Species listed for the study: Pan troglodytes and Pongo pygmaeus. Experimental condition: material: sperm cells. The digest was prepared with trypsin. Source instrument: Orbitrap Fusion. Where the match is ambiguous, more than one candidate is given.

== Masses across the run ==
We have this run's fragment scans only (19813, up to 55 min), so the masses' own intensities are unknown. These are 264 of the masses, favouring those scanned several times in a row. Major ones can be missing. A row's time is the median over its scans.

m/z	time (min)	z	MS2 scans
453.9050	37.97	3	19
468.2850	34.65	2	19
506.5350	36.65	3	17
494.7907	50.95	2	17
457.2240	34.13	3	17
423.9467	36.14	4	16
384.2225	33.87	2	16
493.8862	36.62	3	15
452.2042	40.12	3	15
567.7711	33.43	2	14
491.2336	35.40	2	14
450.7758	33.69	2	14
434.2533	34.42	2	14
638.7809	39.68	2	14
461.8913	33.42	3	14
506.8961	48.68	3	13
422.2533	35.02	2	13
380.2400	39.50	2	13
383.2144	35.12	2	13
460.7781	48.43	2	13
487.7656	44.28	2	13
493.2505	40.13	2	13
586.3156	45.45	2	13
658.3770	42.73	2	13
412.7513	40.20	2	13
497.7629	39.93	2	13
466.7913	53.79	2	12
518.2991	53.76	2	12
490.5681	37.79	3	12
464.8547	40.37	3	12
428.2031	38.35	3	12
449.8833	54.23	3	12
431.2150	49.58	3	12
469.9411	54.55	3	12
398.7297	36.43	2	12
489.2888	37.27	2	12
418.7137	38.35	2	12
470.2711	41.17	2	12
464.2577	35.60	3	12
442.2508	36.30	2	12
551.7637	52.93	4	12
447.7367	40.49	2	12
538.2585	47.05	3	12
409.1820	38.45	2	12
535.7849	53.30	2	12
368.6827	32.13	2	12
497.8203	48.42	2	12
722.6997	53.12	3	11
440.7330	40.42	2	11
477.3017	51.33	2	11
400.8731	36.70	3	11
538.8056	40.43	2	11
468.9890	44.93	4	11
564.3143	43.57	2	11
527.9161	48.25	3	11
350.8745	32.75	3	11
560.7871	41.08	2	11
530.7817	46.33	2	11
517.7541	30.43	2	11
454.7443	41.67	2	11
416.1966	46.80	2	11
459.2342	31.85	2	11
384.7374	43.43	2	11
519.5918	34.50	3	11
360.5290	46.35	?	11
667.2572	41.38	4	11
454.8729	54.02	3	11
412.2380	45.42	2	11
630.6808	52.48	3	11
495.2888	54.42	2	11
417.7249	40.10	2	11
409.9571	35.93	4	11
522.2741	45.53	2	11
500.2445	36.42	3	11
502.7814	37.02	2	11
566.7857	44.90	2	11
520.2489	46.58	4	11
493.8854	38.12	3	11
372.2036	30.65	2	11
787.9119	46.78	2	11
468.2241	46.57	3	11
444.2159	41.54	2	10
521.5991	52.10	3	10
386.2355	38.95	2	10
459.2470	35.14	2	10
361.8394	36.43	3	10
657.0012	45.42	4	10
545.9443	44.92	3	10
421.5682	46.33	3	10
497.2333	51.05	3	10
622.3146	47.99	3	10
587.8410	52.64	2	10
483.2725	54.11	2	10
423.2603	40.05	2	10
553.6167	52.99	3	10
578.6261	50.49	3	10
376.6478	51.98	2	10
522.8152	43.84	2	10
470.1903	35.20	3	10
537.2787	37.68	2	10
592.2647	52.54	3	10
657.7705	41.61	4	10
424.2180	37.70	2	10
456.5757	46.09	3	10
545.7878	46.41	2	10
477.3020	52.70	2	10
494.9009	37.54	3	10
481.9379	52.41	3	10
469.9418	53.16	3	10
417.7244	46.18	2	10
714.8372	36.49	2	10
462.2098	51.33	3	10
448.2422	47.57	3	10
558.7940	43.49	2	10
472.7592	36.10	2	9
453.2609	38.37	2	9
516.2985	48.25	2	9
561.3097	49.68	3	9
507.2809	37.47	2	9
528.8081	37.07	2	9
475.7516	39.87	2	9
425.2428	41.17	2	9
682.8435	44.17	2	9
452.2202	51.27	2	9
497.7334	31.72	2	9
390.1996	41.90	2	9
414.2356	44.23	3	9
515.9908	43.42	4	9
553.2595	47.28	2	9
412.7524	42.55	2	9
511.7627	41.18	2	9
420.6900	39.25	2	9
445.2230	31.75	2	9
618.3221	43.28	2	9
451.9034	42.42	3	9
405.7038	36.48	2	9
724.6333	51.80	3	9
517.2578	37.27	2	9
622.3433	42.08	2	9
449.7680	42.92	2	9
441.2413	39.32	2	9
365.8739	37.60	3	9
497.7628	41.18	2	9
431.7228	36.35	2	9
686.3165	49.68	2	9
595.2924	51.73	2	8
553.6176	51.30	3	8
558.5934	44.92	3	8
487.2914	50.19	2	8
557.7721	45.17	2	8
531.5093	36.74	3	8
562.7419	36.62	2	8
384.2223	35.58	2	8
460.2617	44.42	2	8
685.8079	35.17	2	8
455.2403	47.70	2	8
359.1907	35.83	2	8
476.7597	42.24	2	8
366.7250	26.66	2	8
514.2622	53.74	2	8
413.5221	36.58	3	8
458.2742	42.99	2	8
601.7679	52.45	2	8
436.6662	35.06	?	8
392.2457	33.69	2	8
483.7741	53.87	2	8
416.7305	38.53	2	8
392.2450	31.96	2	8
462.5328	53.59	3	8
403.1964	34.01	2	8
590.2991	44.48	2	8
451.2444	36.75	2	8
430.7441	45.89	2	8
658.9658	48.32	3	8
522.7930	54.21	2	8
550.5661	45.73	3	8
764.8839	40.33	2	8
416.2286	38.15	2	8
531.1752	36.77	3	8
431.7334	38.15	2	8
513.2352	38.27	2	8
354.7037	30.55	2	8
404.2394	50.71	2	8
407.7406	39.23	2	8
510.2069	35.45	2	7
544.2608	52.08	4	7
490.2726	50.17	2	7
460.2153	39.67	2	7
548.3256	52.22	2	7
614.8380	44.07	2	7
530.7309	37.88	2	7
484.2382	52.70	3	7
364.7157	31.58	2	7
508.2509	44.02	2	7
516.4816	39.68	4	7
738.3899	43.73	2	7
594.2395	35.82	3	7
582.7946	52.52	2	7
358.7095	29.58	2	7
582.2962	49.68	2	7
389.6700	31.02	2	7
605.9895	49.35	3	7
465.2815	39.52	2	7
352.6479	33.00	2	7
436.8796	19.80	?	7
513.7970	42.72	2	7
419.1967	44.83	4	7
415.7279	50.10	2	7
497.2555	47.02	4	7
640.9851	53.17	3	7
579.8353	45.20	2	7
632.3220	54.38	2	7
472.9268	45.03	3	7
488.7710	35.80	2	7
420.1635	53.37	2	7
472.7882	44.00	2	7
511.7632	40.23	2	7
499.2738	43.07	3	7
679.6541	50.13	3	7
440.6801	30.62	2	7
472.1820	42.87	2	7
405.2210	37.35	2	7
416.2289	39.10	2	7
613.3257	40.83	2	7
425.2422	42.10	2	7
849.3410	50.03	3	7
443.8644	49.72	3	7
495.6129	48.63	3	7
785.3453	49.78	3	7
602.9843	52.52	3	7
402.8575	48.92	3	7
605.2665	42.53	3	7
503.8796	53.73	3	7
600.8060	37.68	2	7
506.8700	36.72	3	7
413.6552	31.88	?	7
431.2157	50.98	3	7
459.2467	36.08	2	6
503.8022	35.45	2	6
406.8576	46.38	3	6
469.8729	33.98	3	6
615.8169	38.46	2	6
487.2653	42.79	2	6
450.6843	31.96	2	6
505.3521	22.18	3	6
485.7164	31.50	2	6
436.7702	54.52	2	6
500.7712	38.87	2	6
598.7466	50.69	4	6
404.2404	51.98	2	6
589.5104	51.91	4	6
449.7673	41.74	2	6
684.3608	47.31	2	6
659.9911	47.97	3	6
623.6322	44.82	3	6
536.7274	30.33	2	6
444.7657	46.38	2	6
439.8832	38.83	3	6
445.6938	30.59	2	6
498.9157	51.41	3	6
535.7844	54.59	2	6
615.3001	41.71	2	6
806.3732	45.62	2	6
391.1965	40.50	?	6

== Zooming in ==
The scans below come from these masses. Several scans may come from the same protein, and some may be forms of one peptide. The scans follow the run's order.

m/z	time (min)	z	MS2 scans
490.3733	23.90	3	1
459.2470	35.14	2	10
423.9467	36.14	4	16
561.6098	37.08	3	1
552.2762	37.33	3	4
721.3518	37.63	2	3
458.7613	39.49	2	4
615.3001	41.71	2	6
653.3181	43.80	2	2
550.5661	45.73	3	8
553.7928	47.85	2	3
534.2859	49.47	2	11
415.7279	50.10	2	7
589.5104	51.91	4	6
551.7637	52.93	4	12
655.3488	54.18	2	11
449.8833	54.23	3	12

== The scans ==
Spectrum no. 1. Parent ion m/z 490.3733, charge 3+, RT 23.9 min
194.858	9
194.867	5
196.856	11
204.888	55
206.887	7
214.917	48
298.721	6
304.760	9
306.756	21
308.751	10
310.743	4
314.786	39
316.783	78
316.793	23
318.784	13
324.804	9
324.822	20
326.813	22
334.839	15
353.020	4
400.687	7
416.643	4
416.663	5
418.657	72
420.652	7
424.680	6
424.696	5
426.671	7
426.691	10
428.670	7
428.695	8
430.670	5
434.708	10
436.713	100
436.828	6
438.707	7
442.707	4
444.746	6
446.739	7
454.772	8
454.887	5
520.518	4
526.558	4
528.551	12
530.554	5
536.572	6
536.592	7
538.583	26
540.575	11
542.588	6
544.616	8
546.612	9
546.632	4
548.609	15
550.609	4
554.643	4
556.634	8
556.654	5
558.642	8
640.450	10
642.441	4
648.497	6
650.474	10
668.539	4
Annotation: -
Best match: no reliable match

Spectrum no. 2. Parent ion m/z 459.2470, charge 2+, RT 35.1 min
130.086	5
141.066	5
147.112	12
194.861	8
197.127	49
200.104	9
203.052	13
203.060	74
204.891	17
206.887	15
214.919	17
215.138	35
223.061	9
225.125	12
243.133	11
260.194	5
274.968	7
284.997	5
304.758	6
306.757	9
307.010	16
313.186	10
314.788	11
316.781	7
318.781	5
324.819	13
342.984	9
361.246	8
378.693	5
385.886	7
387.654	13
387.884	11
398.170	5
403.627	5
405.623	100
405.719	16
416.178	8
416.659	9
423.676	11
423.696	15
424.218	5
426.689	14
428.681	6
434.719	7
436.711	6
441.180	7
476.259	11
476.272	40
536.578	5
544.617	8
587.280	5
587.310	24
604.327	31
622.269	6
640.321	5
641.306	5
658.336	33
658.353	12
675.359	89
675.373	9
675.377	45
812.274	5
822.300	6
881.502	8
Annotation: 147.112 y(1) +K, 260.194 y(2) +I, 361.246 y(3) +T, 476.272 y(4) +D, 604.327 y(5) +Q, 675.373 y(6) +A, 243.133 b(2) +EL, 130.086 y(1)-NH3, 587.310 y(5)-NH3, 658.336 y(6)-NH3, 225.125 b(2)-H2O, 424.218 b(4)-H2O, 215.138 a(2), 313.186 LAQ internal, 416.178 AQDT internal
Best match: ELAQDTIK [0.99]
Source protein: SPINT3 isoform 1 (SPINT3, A0A6D2WI68)

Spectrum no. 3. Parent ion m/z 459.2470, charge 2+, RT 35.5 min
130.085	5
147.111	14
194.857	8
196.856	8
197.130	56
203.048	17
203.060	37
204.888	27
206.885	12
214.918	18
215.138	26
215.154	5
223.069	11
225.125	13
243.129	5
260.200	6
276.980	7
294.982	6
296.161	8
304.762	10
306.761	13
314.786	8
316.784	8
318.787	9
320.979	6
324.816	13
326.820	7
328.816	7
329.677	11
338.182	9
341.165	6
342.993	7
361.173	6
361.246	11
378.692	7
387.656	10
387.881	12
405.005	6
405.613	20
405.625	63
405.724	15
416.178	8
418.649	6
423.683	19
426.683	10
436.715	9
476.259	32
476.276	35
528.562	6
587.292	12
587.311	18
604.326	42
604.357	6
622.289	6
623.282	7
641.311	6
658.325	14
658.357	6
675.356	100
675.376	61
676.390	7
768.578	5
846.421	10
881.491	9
The same precursor as scan 2 and at about the same time. Shared peaks include that scan's y(1), y(2), y(3), y(4), y(5) and y(6).
Annotation: 147.111 y(1) +K, 260.200 y(2) +I, 361.246 y(3) +T, 476.276 y(4) +D, 604.326 y(5) +Q, 675.376 y(6) +A, 338.182 y(6) 2+, 130.085 y(1)-NH3, 587.311 y(5)-NH3, 329.677 y(6)-NH3 2+, 225.125 b(2)-H2O, 296.161 b(3)-H2O, 215.138 a(2), 416.178 AQDT internal
Best match: ELAQDTIK [0.99]
Source protein: SPINT3 isoform 1 (SPINT3, A0A6D2WI68)

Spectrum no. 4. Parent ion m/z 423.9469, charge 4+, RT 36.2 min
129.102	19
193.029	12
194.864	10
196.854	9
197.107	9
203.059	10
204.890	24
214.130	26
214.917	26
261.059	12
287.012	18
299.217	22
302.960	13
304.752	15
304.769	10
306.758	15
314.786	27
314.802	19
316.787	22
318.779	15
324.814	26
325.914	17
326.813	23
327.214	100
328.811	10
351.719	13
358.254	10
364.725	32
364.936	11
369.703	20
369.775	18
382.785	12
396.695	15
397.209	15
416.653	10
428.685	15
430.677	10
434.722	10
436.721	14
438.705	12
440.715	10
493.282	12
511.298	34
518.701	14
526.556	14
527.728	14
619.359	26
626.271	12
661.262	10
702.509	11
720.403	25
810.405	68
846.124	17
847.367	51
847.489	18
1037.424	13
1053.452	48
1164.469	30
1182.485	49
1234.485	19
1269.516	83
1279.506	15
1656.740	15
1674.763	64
Annotation: -
Best match: none found

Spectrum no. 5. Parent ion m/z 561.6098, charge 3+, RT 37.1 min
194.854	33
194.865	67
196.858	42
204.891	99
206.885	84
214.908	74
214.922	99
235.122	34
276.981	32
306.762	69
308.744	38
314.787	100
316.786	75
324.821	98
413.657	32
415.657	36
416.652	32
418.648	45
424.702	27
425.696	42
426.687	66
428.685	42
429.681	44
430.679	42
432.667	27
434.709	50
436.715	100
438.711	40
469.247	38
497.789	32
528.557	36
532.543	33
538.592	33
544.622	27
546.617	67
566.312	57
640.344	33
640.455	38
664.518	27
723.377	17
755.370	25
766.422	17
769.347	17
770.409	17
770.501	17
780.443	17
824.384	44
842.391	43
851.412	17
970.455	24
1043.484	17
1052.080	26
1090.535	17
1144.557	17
Annotation: 469.247 y(4), 566.312 y(5) +P, 1043.484 y(9), 640.344 b(6), 755.370 b(7) +S(+27.99), 842.391 b(8) +S, 970.455 b(9) +Q, 824.384 b(8)-H2O
Best match: GRLPSES(+27.99)SQFPHGQK [0.35]; or none of these [0.65]
Source protein: Semenogelin I isoform a preproprotein (SEMG1, A4K2P2), if the peptide is right

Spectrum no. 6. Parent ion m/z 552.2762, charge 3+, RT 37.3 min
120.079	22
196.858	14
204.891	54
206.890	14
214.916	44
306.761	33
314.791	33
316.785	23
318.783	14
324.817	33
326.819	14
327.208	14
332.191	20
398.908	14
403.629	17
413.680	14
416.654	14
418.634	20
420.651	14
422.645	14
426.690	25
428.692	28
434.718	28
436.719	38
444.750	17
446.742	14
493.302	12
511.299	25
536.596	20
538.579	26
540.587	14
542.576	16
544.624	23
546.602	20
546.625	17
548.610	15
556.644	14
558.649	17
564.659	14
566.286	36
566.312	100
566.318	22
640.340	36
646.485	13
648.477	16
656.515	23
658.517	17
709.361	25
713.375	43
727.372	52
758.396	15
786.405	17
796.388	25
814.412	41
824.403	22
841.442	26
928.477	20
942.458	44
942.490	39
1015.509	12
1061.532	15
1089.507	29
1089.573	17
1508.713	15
Annotation: 332.191 y(3) +GQK, 566.312 y(5) +PH, 713.375 y(6) +F, 841.442 y(7) +Q, 928.477 y(8) +S, 1015.509 y(9) +S, 327.208 b(3) +GRL, 511.299 b(5) +PS, 640.340 b(6) +E, 727.372 b(7) +S, 814.412 b(8) +S, 942.458 b(9) +Q, 1508.713 b(14), 824.403 y(7)-NH3, 709.361 b(7)-H2O, 796.388 b(8)-H2O, 786.405 a(8), 546.602 precursor-NH3 3+, 120.079 immonium F
Best match: GRLPSESSQFPHGQK [0.98]
Source protein: Semenogelin I isoform a preproprotein (SEMG1, A4K2P2)

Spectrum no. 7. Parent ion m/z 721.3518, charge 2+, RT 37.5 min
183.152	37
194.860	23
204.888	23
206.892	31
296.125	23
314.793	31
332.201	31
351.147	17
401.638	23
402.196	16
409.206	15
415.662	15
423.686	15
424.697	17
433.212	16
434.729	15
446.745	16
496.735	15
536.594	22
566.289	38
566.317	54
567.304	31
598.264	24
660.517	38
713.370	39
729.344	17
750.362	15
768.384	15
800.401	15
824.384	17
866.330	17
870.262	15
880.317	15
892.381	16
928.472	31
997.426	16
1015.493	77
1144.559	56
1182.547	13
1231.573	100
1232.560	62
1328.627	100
Relative to scan 6, the neutral mass is about 213.12 Da lighter. The peaks in common include that scan's y(6), y(8) and y(9). Moved by the same mass: that scan's b(9) to 729.344 (b(7) here).
Annotation: 713.370 y(6), 928.472 y(8) +SQ, 1015.493 y(9) +S, 1144.559 y(10) +E, 1231.573 y(11) +S, 1328.627 y(12) +P, 729.344 b(7), 409.206 b(4)-H2O, 183.152 a(2)
Best match: LPSESSQFPHGQK [0.99]
Source protein: Semenogelin I isoform a preproprotein (SEMG1, A4K2P2)

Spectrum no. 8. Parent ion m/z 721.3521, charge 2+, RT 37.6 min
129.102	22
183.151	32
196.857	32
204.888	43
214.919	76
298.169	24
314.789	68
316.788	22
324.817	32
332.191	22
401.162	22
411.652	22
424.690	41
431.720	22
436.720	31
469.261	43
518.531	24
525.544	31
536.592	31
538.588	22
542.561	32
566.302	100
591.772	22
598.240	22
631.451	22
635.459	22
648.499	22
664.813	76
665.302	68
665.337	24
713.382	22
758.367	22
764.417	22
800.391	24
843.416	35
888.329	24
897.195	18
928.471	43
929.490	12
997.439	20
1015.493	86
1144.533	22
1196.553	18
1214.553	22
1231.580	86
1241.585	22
The same precursor as scan 7 and at about the same time. Shared peaks include scan 7's y(8), y(9), y(10) and y(11).
Annotation: 332.191 y(3) +GQK, 566.302 y(5) +PH, 928.471 y(8) +SQF, 1015.493 y(9) +S, 1144.533 y(10) +E, 1231.580 y(11) +S, 664.813 y(12) 2+ +P, 129.102 y(1)-H2O, 1214.553 y(11)-NH3, 183.151 a(2)
Best match: LPSESSQFPHGQK [0.99]
Source protein: Semenogelin I isoform a preproprotein (SEMG1, A4K2P2)

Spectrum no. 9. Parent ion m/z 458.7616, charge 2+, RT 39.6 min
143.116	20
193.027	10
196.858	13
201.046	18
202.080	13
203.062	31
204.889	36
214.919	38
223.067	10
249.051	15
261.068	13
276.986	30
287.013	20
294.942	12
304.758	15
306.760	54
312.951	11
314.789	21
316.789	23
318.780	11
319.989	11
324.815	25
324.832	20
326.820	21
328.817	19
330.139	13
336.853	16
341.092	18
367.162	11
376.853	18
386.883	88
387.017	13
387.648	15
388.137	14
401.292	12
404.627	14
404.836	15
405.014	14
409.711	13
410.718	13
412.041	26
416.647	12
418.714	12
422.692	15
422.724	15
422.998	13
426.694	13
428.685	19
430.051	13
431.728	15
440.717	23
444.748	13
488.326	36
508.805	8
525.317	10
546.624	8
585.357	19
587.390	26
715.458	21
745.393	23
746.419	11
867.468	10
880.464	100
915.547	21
Annotation: 401.292 y(3) +LLR, 488.326 y(4) +S, 587.390 y(5) +V, 715.458 y(6) +Q, 202.080 b(2) +SN, 330.139 b(3) +Q
Best match: SNQVSLLR [0.90]
Source protein: Chromosome 1 open reading frame 227 (LOC112206444, H2Q143)

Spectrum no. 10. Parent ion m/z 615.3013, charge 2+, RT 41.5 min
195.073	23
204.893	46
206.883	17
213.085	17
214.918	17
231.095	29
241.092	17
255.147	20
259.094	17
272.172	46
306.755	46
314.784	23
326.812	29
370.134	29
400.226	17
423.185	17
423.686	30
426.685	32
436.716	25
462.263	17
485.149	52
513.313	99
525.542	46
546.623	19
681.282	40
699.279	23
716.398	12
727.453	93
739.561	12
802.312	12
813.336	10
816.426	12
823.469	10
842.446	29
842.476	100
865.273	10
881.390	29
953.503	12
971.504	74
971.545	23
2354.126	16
Annotation: 272.172 y(2) +PR, 400.226 y(3) +Q, 513.313 y(4) +L, 727.453 y(6) +LT, 842.476 y(7) +D, 971.504 y(8) +E, 259.094 b(2) +EE, 255.147 y(2)-NH3, 953.503 y(8)-H2O, 485.149 b(4)-H2O, 699.279 b(6)-H2O, 231.095 a(2)
Best match: EEEDLTLQPR [0.99]
Source protein: Ornithine decarboxylase antizyme 3 (OAZ3, A0A6D2Y3I6)

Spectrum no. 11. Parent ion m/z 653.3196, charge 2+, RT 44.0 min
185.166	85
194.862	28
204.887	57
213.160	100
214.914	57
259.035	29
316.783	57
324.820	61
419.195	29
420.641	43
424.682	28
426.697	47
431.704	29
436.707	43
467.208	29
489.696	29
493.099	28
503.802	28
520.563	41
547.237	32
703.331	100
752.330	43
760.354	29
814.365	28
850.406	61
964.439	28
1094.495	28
Annotation: 419.195 y(3) +EDR, 547.237 y(4) +Q, 703.331 y(6) +GV, 850.406 y(7) +F, 964.439 y(8) +N, 213.160 b(2) +LV, 185.166 a(2)
Best match: LVENFGVQEDR [0.99]
Source protein: Transmembrane protein 210 (TMEM210, A0A2I3S3Z2)

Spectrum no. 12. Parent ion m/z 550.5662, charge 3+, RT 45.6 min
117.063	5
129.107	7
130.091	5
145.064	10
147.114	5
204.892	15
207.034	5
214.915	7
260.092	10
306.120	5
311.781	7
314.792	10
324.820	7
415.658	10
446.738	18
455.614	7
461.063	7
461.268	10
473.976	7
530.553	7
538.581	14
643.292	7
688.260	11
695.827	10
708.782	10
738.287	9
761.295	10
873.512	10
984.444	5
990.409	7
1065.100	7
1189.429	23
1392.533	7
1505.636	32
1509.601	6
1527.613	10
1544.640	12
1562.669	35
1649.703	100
Annotation: 147.114 y(1) +K, 461.268 y(4) +VSQ, 1505.636 y(13), 1562.669 y(14) +G, 260.092 b(3) +SGD, 738.287 b(7), 1189.429 b(11), 643.292 y(11)-H2O 2+, 1544.640 y(14)-H2O, 1649.703 precursor
Best match: SGDSEVYQLGDVSQK with a calcium ion in place of two protons (+37.947 Da); the site is not settled [0.30]; or none of these [0.70]
Source protein: Single-stranded DNA-binding protein, mitochondrial (SSBP1, A0A2I3SF09), if the peptide is right

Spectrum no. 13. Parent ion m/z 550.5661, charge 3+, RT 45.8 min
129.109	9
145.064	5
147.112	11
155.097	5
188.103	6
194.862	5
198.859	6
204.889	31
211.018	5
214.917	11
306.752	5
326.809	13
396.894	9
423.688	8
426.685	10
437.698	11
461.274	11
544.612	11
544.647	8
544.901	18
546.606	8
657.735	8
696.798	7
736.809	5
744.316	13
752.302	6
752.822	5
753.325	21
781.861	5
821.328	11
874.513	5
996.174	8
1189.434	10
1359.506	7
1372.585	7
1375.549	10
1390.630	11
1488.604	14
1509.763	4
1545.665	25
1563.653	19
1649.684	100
Annotation: 147.112 y(1) +K, 461.274 y(4) +VSQ, 1390.630 y(12), 753.325 y(13) 2+ +D, 1189.434 b(11), 1375.549 b(13) +VS, 1372.585 y(12)-H2O, 1488.604 y(13)-NH3, 744.316 y(13)-H2O 2+, 1545.665 y(14)-NH3, 544.901 precursor-NH3 3+
Best match: SGDSEVYQLGDVSQK, carrying a calcium ion in place of two protons (+37.947 Da) at an undetermined site [0.25]; or none of these [0.75]
Source protein: Single-stranded DNA-binding protein, mitochondrial (SSBP1, A0A2I3SF09), if the peptide is right

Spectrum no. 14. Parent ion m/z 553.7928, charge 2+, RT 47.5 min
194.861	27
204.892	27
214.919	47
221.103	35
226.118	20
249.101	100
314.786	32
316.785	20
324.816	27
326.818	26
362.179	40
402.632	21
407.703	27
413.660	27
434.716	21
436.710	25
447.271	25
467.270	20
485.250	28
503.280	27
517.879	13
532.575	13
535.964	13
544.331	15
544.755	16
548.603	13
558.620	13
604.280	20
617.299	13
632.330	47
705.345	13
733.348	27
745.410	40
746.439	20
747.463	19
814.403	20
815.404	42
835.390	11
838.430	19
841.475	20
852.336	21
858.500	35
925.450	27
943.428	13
Annotation: 503.280 y(4), 632.330 y(5) +E, 745.410 y(6) +L, 858.500 y(7) +L, 249.101 b(2) +(-17.03)-QH, 362.179 b(3) +L, 733.348 b(6) +LEE, 841.475 y(7)-NH3, 221.103 a(2)
Best match: (-17.03)-QHLLEEINK [0.99]
Source protein: Chromosome 1 open reading frame 227 (LOC112206444, H2Q143)

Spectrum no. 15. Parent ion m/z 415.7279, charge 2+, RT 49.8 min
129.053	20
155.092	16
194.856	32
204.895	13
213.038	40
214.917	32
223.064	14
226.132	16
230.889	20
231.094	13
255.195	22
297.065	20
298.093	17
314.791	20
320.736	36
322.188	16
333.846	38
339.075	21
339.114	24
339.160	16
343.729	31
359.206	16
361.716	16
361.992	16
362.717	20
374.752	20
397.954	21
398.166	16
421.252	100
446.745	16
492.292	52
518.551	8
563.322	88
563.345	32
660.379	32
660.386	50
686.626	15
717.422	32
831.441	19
Annotation: 322.188 y(2) +FR, 421.252 y(3) +V, 492.292 y(4) +A, 563.322 y(5) +A, 660.386 y(6) +P, 359.206 y(7) 2+ +G, 339.160 b(4)
Best match: (+42.01)-AGPAAVFR [0.99]
Source protein: Chromosome 17 open reading frame 61 (TMEM256, A0A2I3T254)

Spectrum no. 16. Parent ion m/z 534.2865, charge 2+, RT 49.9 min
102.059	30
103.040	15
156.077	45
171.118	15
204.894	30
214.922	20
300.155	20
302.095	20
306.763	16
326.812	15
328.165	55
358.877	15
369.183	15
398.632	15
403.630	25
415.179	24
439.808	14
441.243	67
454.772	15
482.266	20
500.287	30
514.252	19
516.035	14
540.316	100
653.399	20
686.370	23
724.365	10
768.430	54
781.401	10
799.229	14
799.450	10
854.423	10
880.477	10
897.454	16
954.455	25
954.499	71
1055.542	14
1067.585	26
Annotation: 156.077 y(1) +H, 328.165 y(3) +TA, 441.243 y(4) +I, 540.316 y(5) +V, 653.399 y(6) +I, 768.430 y(7) +D, 897.454 y(8) +E, 954.499 y(9) +G, 300.155 b(3) +LGE, 415.179 b(4) +D
Best match: LGEDIVITAH [0.99]
Source protein: Acyl-coenzyme A thioesterase 13 (ACOT13, H2QSD9)

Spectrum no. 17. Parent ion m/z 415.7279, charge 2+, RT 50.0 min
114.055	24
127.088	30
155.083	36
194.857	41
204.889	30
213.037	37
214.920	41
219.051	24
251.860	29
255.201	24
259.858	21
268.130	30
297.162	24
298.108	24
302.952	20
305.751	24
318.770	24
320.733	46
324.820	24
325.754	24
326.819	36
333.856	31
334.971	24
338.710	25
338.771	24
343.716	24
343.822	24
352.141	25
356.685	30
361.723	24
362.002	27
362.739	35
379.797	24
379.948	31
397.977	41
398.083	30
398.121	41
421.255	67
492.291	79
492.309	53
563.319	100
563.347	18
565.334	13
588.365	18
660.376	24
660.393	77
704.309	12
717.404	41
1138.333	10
Same precursor as scan 15 and at about the same time. Shared peaks include scan 15's y(3), y(4) and y(6).
Annotation: 421.255 y(3) +VFR, 492.291 y(4) +A, 660.376 y(6) +PA, 717.404 y(7) +G, 114.055 b(1) +(+42.01)-A, 268.130 b(3) +GP
Best match: (+42.01)-AGPAAVFR [0.99]
Source protein: Chromosome 17 open reading frame 61 (TMEM256, A0A2I3T254)

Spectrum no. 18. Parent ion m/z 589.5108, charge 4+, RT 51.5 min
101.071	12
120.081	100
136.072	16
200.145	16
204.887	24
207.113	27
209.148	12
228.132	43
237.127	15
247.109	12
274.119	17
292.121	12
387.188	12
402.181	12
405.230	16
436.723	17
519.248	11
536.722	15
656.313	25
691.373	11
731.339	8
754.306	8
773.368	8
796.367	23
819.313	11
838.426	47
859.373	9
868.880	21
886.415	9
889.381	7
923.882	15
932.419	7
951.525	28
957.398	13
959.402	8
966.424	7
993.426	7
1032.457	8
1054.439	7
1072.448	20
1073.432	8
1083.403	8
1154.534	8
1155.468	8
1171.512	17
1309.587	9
Annotation: 519.248 y(4), 656.313 y(5) +H, 957.398 y(8) +AN(+0.98)D, 1072.448 y(9) +D, 536.722 y(9) 2+, 1171.512 y(10) +V, 1032.457 y(17) 2+, 754.306 y(6)-NH3, 1054.439 y(9)-H2O, 859.373 y(14)-H2O 2+, 923.882 y(15)-NH3 2+, 274.119 b(3)-H2O, 402.181 TYH internal, 101.071 immonium Q, 120.081 immonium F
Best match: GSFSIQYTYHVDAN(+0.98)DHDQTR [0.80]; or none of these [0.20]
Source protein: Semenogelin I isoform a preproprotein (SEMG1, A4K2P2), if the peptide is right

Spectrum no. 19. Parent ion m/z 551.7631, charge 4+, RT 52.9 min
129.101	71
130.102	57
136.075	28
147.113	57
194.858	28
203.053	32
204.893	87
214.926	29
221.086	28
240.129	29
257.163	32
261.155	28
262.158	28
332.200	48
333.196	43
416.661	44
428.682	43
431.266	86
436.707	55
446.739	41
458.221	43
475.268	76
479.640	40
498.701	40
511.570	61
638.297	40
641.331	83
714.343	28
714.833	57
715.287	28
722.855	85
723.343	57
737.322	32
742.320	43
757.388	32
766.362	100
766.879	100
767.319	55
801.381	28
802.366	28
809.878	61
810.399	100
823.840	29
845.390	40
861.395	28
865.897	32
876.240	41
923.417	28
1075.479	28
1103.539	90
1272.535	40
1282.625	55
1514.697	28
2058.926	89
Annotation: 147.113 y(1) +K, 261.155 y(2) +N, 431.266 y(4) +VA, 641.331 y(11) 2+, 722.855 y(12) 2+ +Y, 766.362 y(13) 2+ +S, 809.878 y(14) 2+ +S, 257.163 b(2) +KQ, 923.417 b(9), 129.101 y(1)-H2O, 714.343 y(12)-NH3 2+, 1514.697 y(13)-NH3, 801.381 y(14)-NH3 2+, 2058.926 y(19)-NH3, 136.075 immonium Y
Best match: KQGGSQSSYVLQTEELVANK plus a calcium ion in place of two protons (+37.947 Da), site not determined [0.40]; or none of these [0.60]
Source protein: Semenogelin I isoform a preproprotein (SEMG1, A4K2P2), if the peptide is right

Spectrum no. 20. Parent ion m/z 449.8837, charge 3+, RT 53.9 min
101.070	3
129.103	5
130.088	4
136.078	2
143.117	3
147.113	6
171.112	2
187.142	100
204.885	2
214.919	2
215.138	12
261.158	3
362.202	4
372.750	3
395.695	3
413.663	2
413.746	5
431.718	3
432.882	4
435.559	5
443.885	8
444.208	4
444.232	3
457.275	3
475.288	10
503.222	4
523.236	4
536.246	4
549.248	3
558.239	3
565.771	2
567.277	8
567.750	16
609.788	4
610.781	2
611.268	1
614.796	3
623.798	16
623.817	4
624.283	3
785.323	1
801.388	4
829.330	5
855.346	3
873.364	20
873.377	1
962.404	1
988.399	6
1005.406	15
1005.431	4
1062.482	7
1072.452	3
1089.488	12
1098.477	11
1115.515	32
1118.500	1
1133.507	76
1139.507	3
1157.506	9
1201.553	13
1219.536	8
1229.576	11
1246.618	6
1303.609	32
Annotation: 147.113 y(1) +K, 261.158 y(2) +N, 362.202 y(3) +T, 475.288 y(4) +L, 1062.482 y(9), 1133.507 y(10) +A, 1246.618 y(11) +L, 623.798 y(11) 2+, 215.138 b(2) +TL, 873.364 b(8), 1201.553 b(11) +LTN, 129.103 y(1)-H2O, 130.088 y(1)-NH3, 457.275 y(4)-H2O, 523.236 y(9)-NH3 2+, 1115.515 y(10)-H2O, 1229.576 y(11)-NH3, 614.796 y(11)-H2O 2+, 855.346 b(8)-H2O, 187.142 a(2), 443.885 precursor-H2O 3+, 444.208 precursor-NH3 3+
Best match: TLAFTSVDLTNK and a calcium ion in place of two protons (+37.947 Da), position not fixed by the fragments [0.90]
Source protein: Acyl-coenzyme A thioesterase 13 (ACOT13, H2QSD9)

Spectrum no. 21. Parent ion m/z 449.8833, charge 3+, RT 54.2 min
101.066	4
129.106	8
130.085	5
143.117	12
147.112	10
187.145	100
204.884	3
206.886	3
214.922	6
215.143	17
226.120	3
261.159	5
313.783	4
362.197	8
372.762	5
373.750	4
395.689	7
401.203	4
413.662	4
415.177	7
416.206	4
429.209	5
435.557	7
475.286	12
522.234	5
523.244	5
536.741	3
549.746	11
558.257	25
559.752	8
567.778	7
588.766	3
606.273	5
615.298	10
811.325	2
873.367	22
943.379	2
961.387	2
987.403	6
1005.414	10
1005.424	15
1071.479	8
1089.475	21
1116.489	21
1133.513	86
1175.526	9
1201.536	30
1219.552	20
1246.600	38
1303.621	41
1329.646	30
The same precursor as scan 20 and at about the same time. Shared peaks include scan 20's b(8), b(11), y(1), y(2), y(3), y(4), y(10) and y(11).
Annotation: 147.112 y(1) +K, 261.159 y(2) +N, 362.197 y(3) +T, 475.286 y(4) +L, 1133.513 y(10), 1246.600 y(11) +L, 416.206 y(11) 3+, 215.143 b(2) +TL, 873.367 b(8), 1201.536 b(11) +LTN, 130.085 y(1)-NH3, 1116.489 y(10)-NH3, 558.257 y(10)-H2O 2+, 615.298 y(11)-NH3 2+, 187.145 a(2)
Best match: TLAFTSVDLTNK with a calcium ion in place of two protons (+37.947 Da) (unlocalised) [0.90]
Source protein: Acyl-coenzyme A thioesterase 13 (ACOT13, H2QSD9)

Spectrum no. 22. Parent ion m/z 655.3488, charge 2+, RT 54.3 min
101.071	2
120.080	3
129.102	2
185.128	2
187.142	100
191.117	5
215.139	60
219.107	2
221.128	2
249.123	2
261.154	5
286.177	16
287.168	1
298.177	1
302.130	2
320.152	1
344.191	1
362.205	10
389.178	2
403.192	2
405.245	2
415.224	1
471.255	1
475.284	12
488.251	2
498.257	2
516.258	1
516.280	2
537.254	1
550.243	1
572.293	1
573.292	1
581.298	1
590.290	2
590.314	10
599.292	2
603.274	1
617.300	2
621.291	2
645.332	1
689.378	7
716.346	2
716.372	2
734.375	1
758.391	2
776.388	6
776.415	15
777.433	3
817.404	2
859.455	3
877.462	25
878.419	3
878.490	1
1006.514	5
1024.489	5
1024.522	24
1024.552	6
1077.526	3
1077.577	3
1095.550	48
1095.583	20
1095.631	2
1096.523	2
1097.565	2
Against scan 21, this peptide measures about 37.95 Da lighter. Shared peaks include scan 21's b(2), y(2), y(3) and y(4). Shifted by that mass: scan 21's y(10) to 1095.583.
Annotation: 261.154 y(2) +NK, 362.205 y(3) +T, 475.284 y(4) +L, 590.314 y(5) +D, 689.378 y(6) +V, 776.415 y(7) +S, 877.462 y(8) +T, 1024.522 y(9) +F, 1095.583 y(10) +A, 215.139 b(2) +TL, 286.177 b(3) +A, 129.102 y(1)-H2O, 344.191 y(3)-H2O, 572.293 y(5)-H2O, 573.292 y(5)-NH3, 758.391 y(7)-H2O, 859.455 y(8)-H2O, 1006.514 y(9)-H2O, 1077.577 y(10)-H2O, 516.280 b(5)-H2O, 817.404 b(8)-H2O, 187.142 a(2), 185.128 LA internal, 221.128 FT-CO internal, 249.123 FT internal, 120.080 immonium F
Best match: TLAFTSVDLTNK [0.99]
Source protein: Acyl-coenzyme A thioesterase 13 (ACOT13, H2QSD9)

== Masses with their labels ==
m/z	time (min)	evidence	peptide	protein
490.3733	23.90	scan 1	not assigned	-
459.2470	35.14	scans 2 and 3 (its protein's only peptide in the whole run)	ELAQDTIK	SPINT3 (rests on one peptide)
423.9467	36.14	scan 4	not assigned	-
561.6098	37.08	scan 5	GRLPSES(+27.99)SQFPHGQK (only a guess)	SEMG1, if the peptide is right
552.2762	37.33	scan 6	GRLPSESSQFPHGQK	SEMG1
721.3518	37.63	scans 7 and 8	LPSESSQFPHGQK	SEMG1
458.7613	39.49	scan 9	SNQVSLLR	Chromosome 1 open reading frame 227 (H2Q143)
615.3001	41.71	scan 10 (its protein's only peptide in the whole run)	EEEDLTLQPR	OAZ3 (rests on one peptide)
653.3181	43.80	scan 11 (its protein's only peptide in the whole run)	LVENFGVQEDR	TMEM210 (rests on one peptide)
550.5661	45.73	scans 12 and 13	SGDSEVYQLGDVSQK with a calcium ion in place of two protons (+37.947 Da) (unlocalised) (only a guess)	SSBP1, if the peptide is right
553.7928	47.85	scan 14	(-17.03)-QHLLEEINK	Chromosome 1 open reading frame 227 (H2Q143)
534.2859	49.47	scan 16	LGEDIVITAH	ACOT13
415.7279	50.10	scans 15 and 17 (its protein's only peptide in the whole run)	(+42.01)-AGPAAVFR	TMEM256 (rests on one peptide)
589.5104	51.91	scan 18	GSFSIQYTYHVDAN(+0.98)DHDQTR (uncertain)	SEMG1, if the peptide is right
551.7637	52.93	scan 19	KQGGSQSSYVLQTEELVANK plus a calcium ion in place of two protons (+37.947 Da), site not determined (only a guess)	SEMG1, if the peptide is right
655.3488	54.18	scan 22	TLAFTSVDLTNK	ACOT13
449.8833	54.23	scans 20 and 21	TLAFTSVDLTNK, carrying a calcium ion in place of two protons (+37.947 Da) at an undetermined site	ACOT13

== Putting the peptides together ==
- Scans 6, 7 and 8: 2 peptides of Semenogelin I isoform a preproprotein (SEMG1, A4K2P2). These scans cover residues 30-44 of its 702 residues. Scans 5, 18 and 19 may belong here too.
- Scans 9 and 14: 2 peptides of Chromosome 1 open reading frame 227 (LOC112206444, H2Q143). These scans cover residues 19-27 and 38-45 of its 98 residues.
- Scans 16, 20, 21 and 22: 2 peptides of Acyl-coenzyme A thioesterase 13 (ACOT13, H2QSD9). These scans cover residues 96-105 and 112-123 of its 140 residues.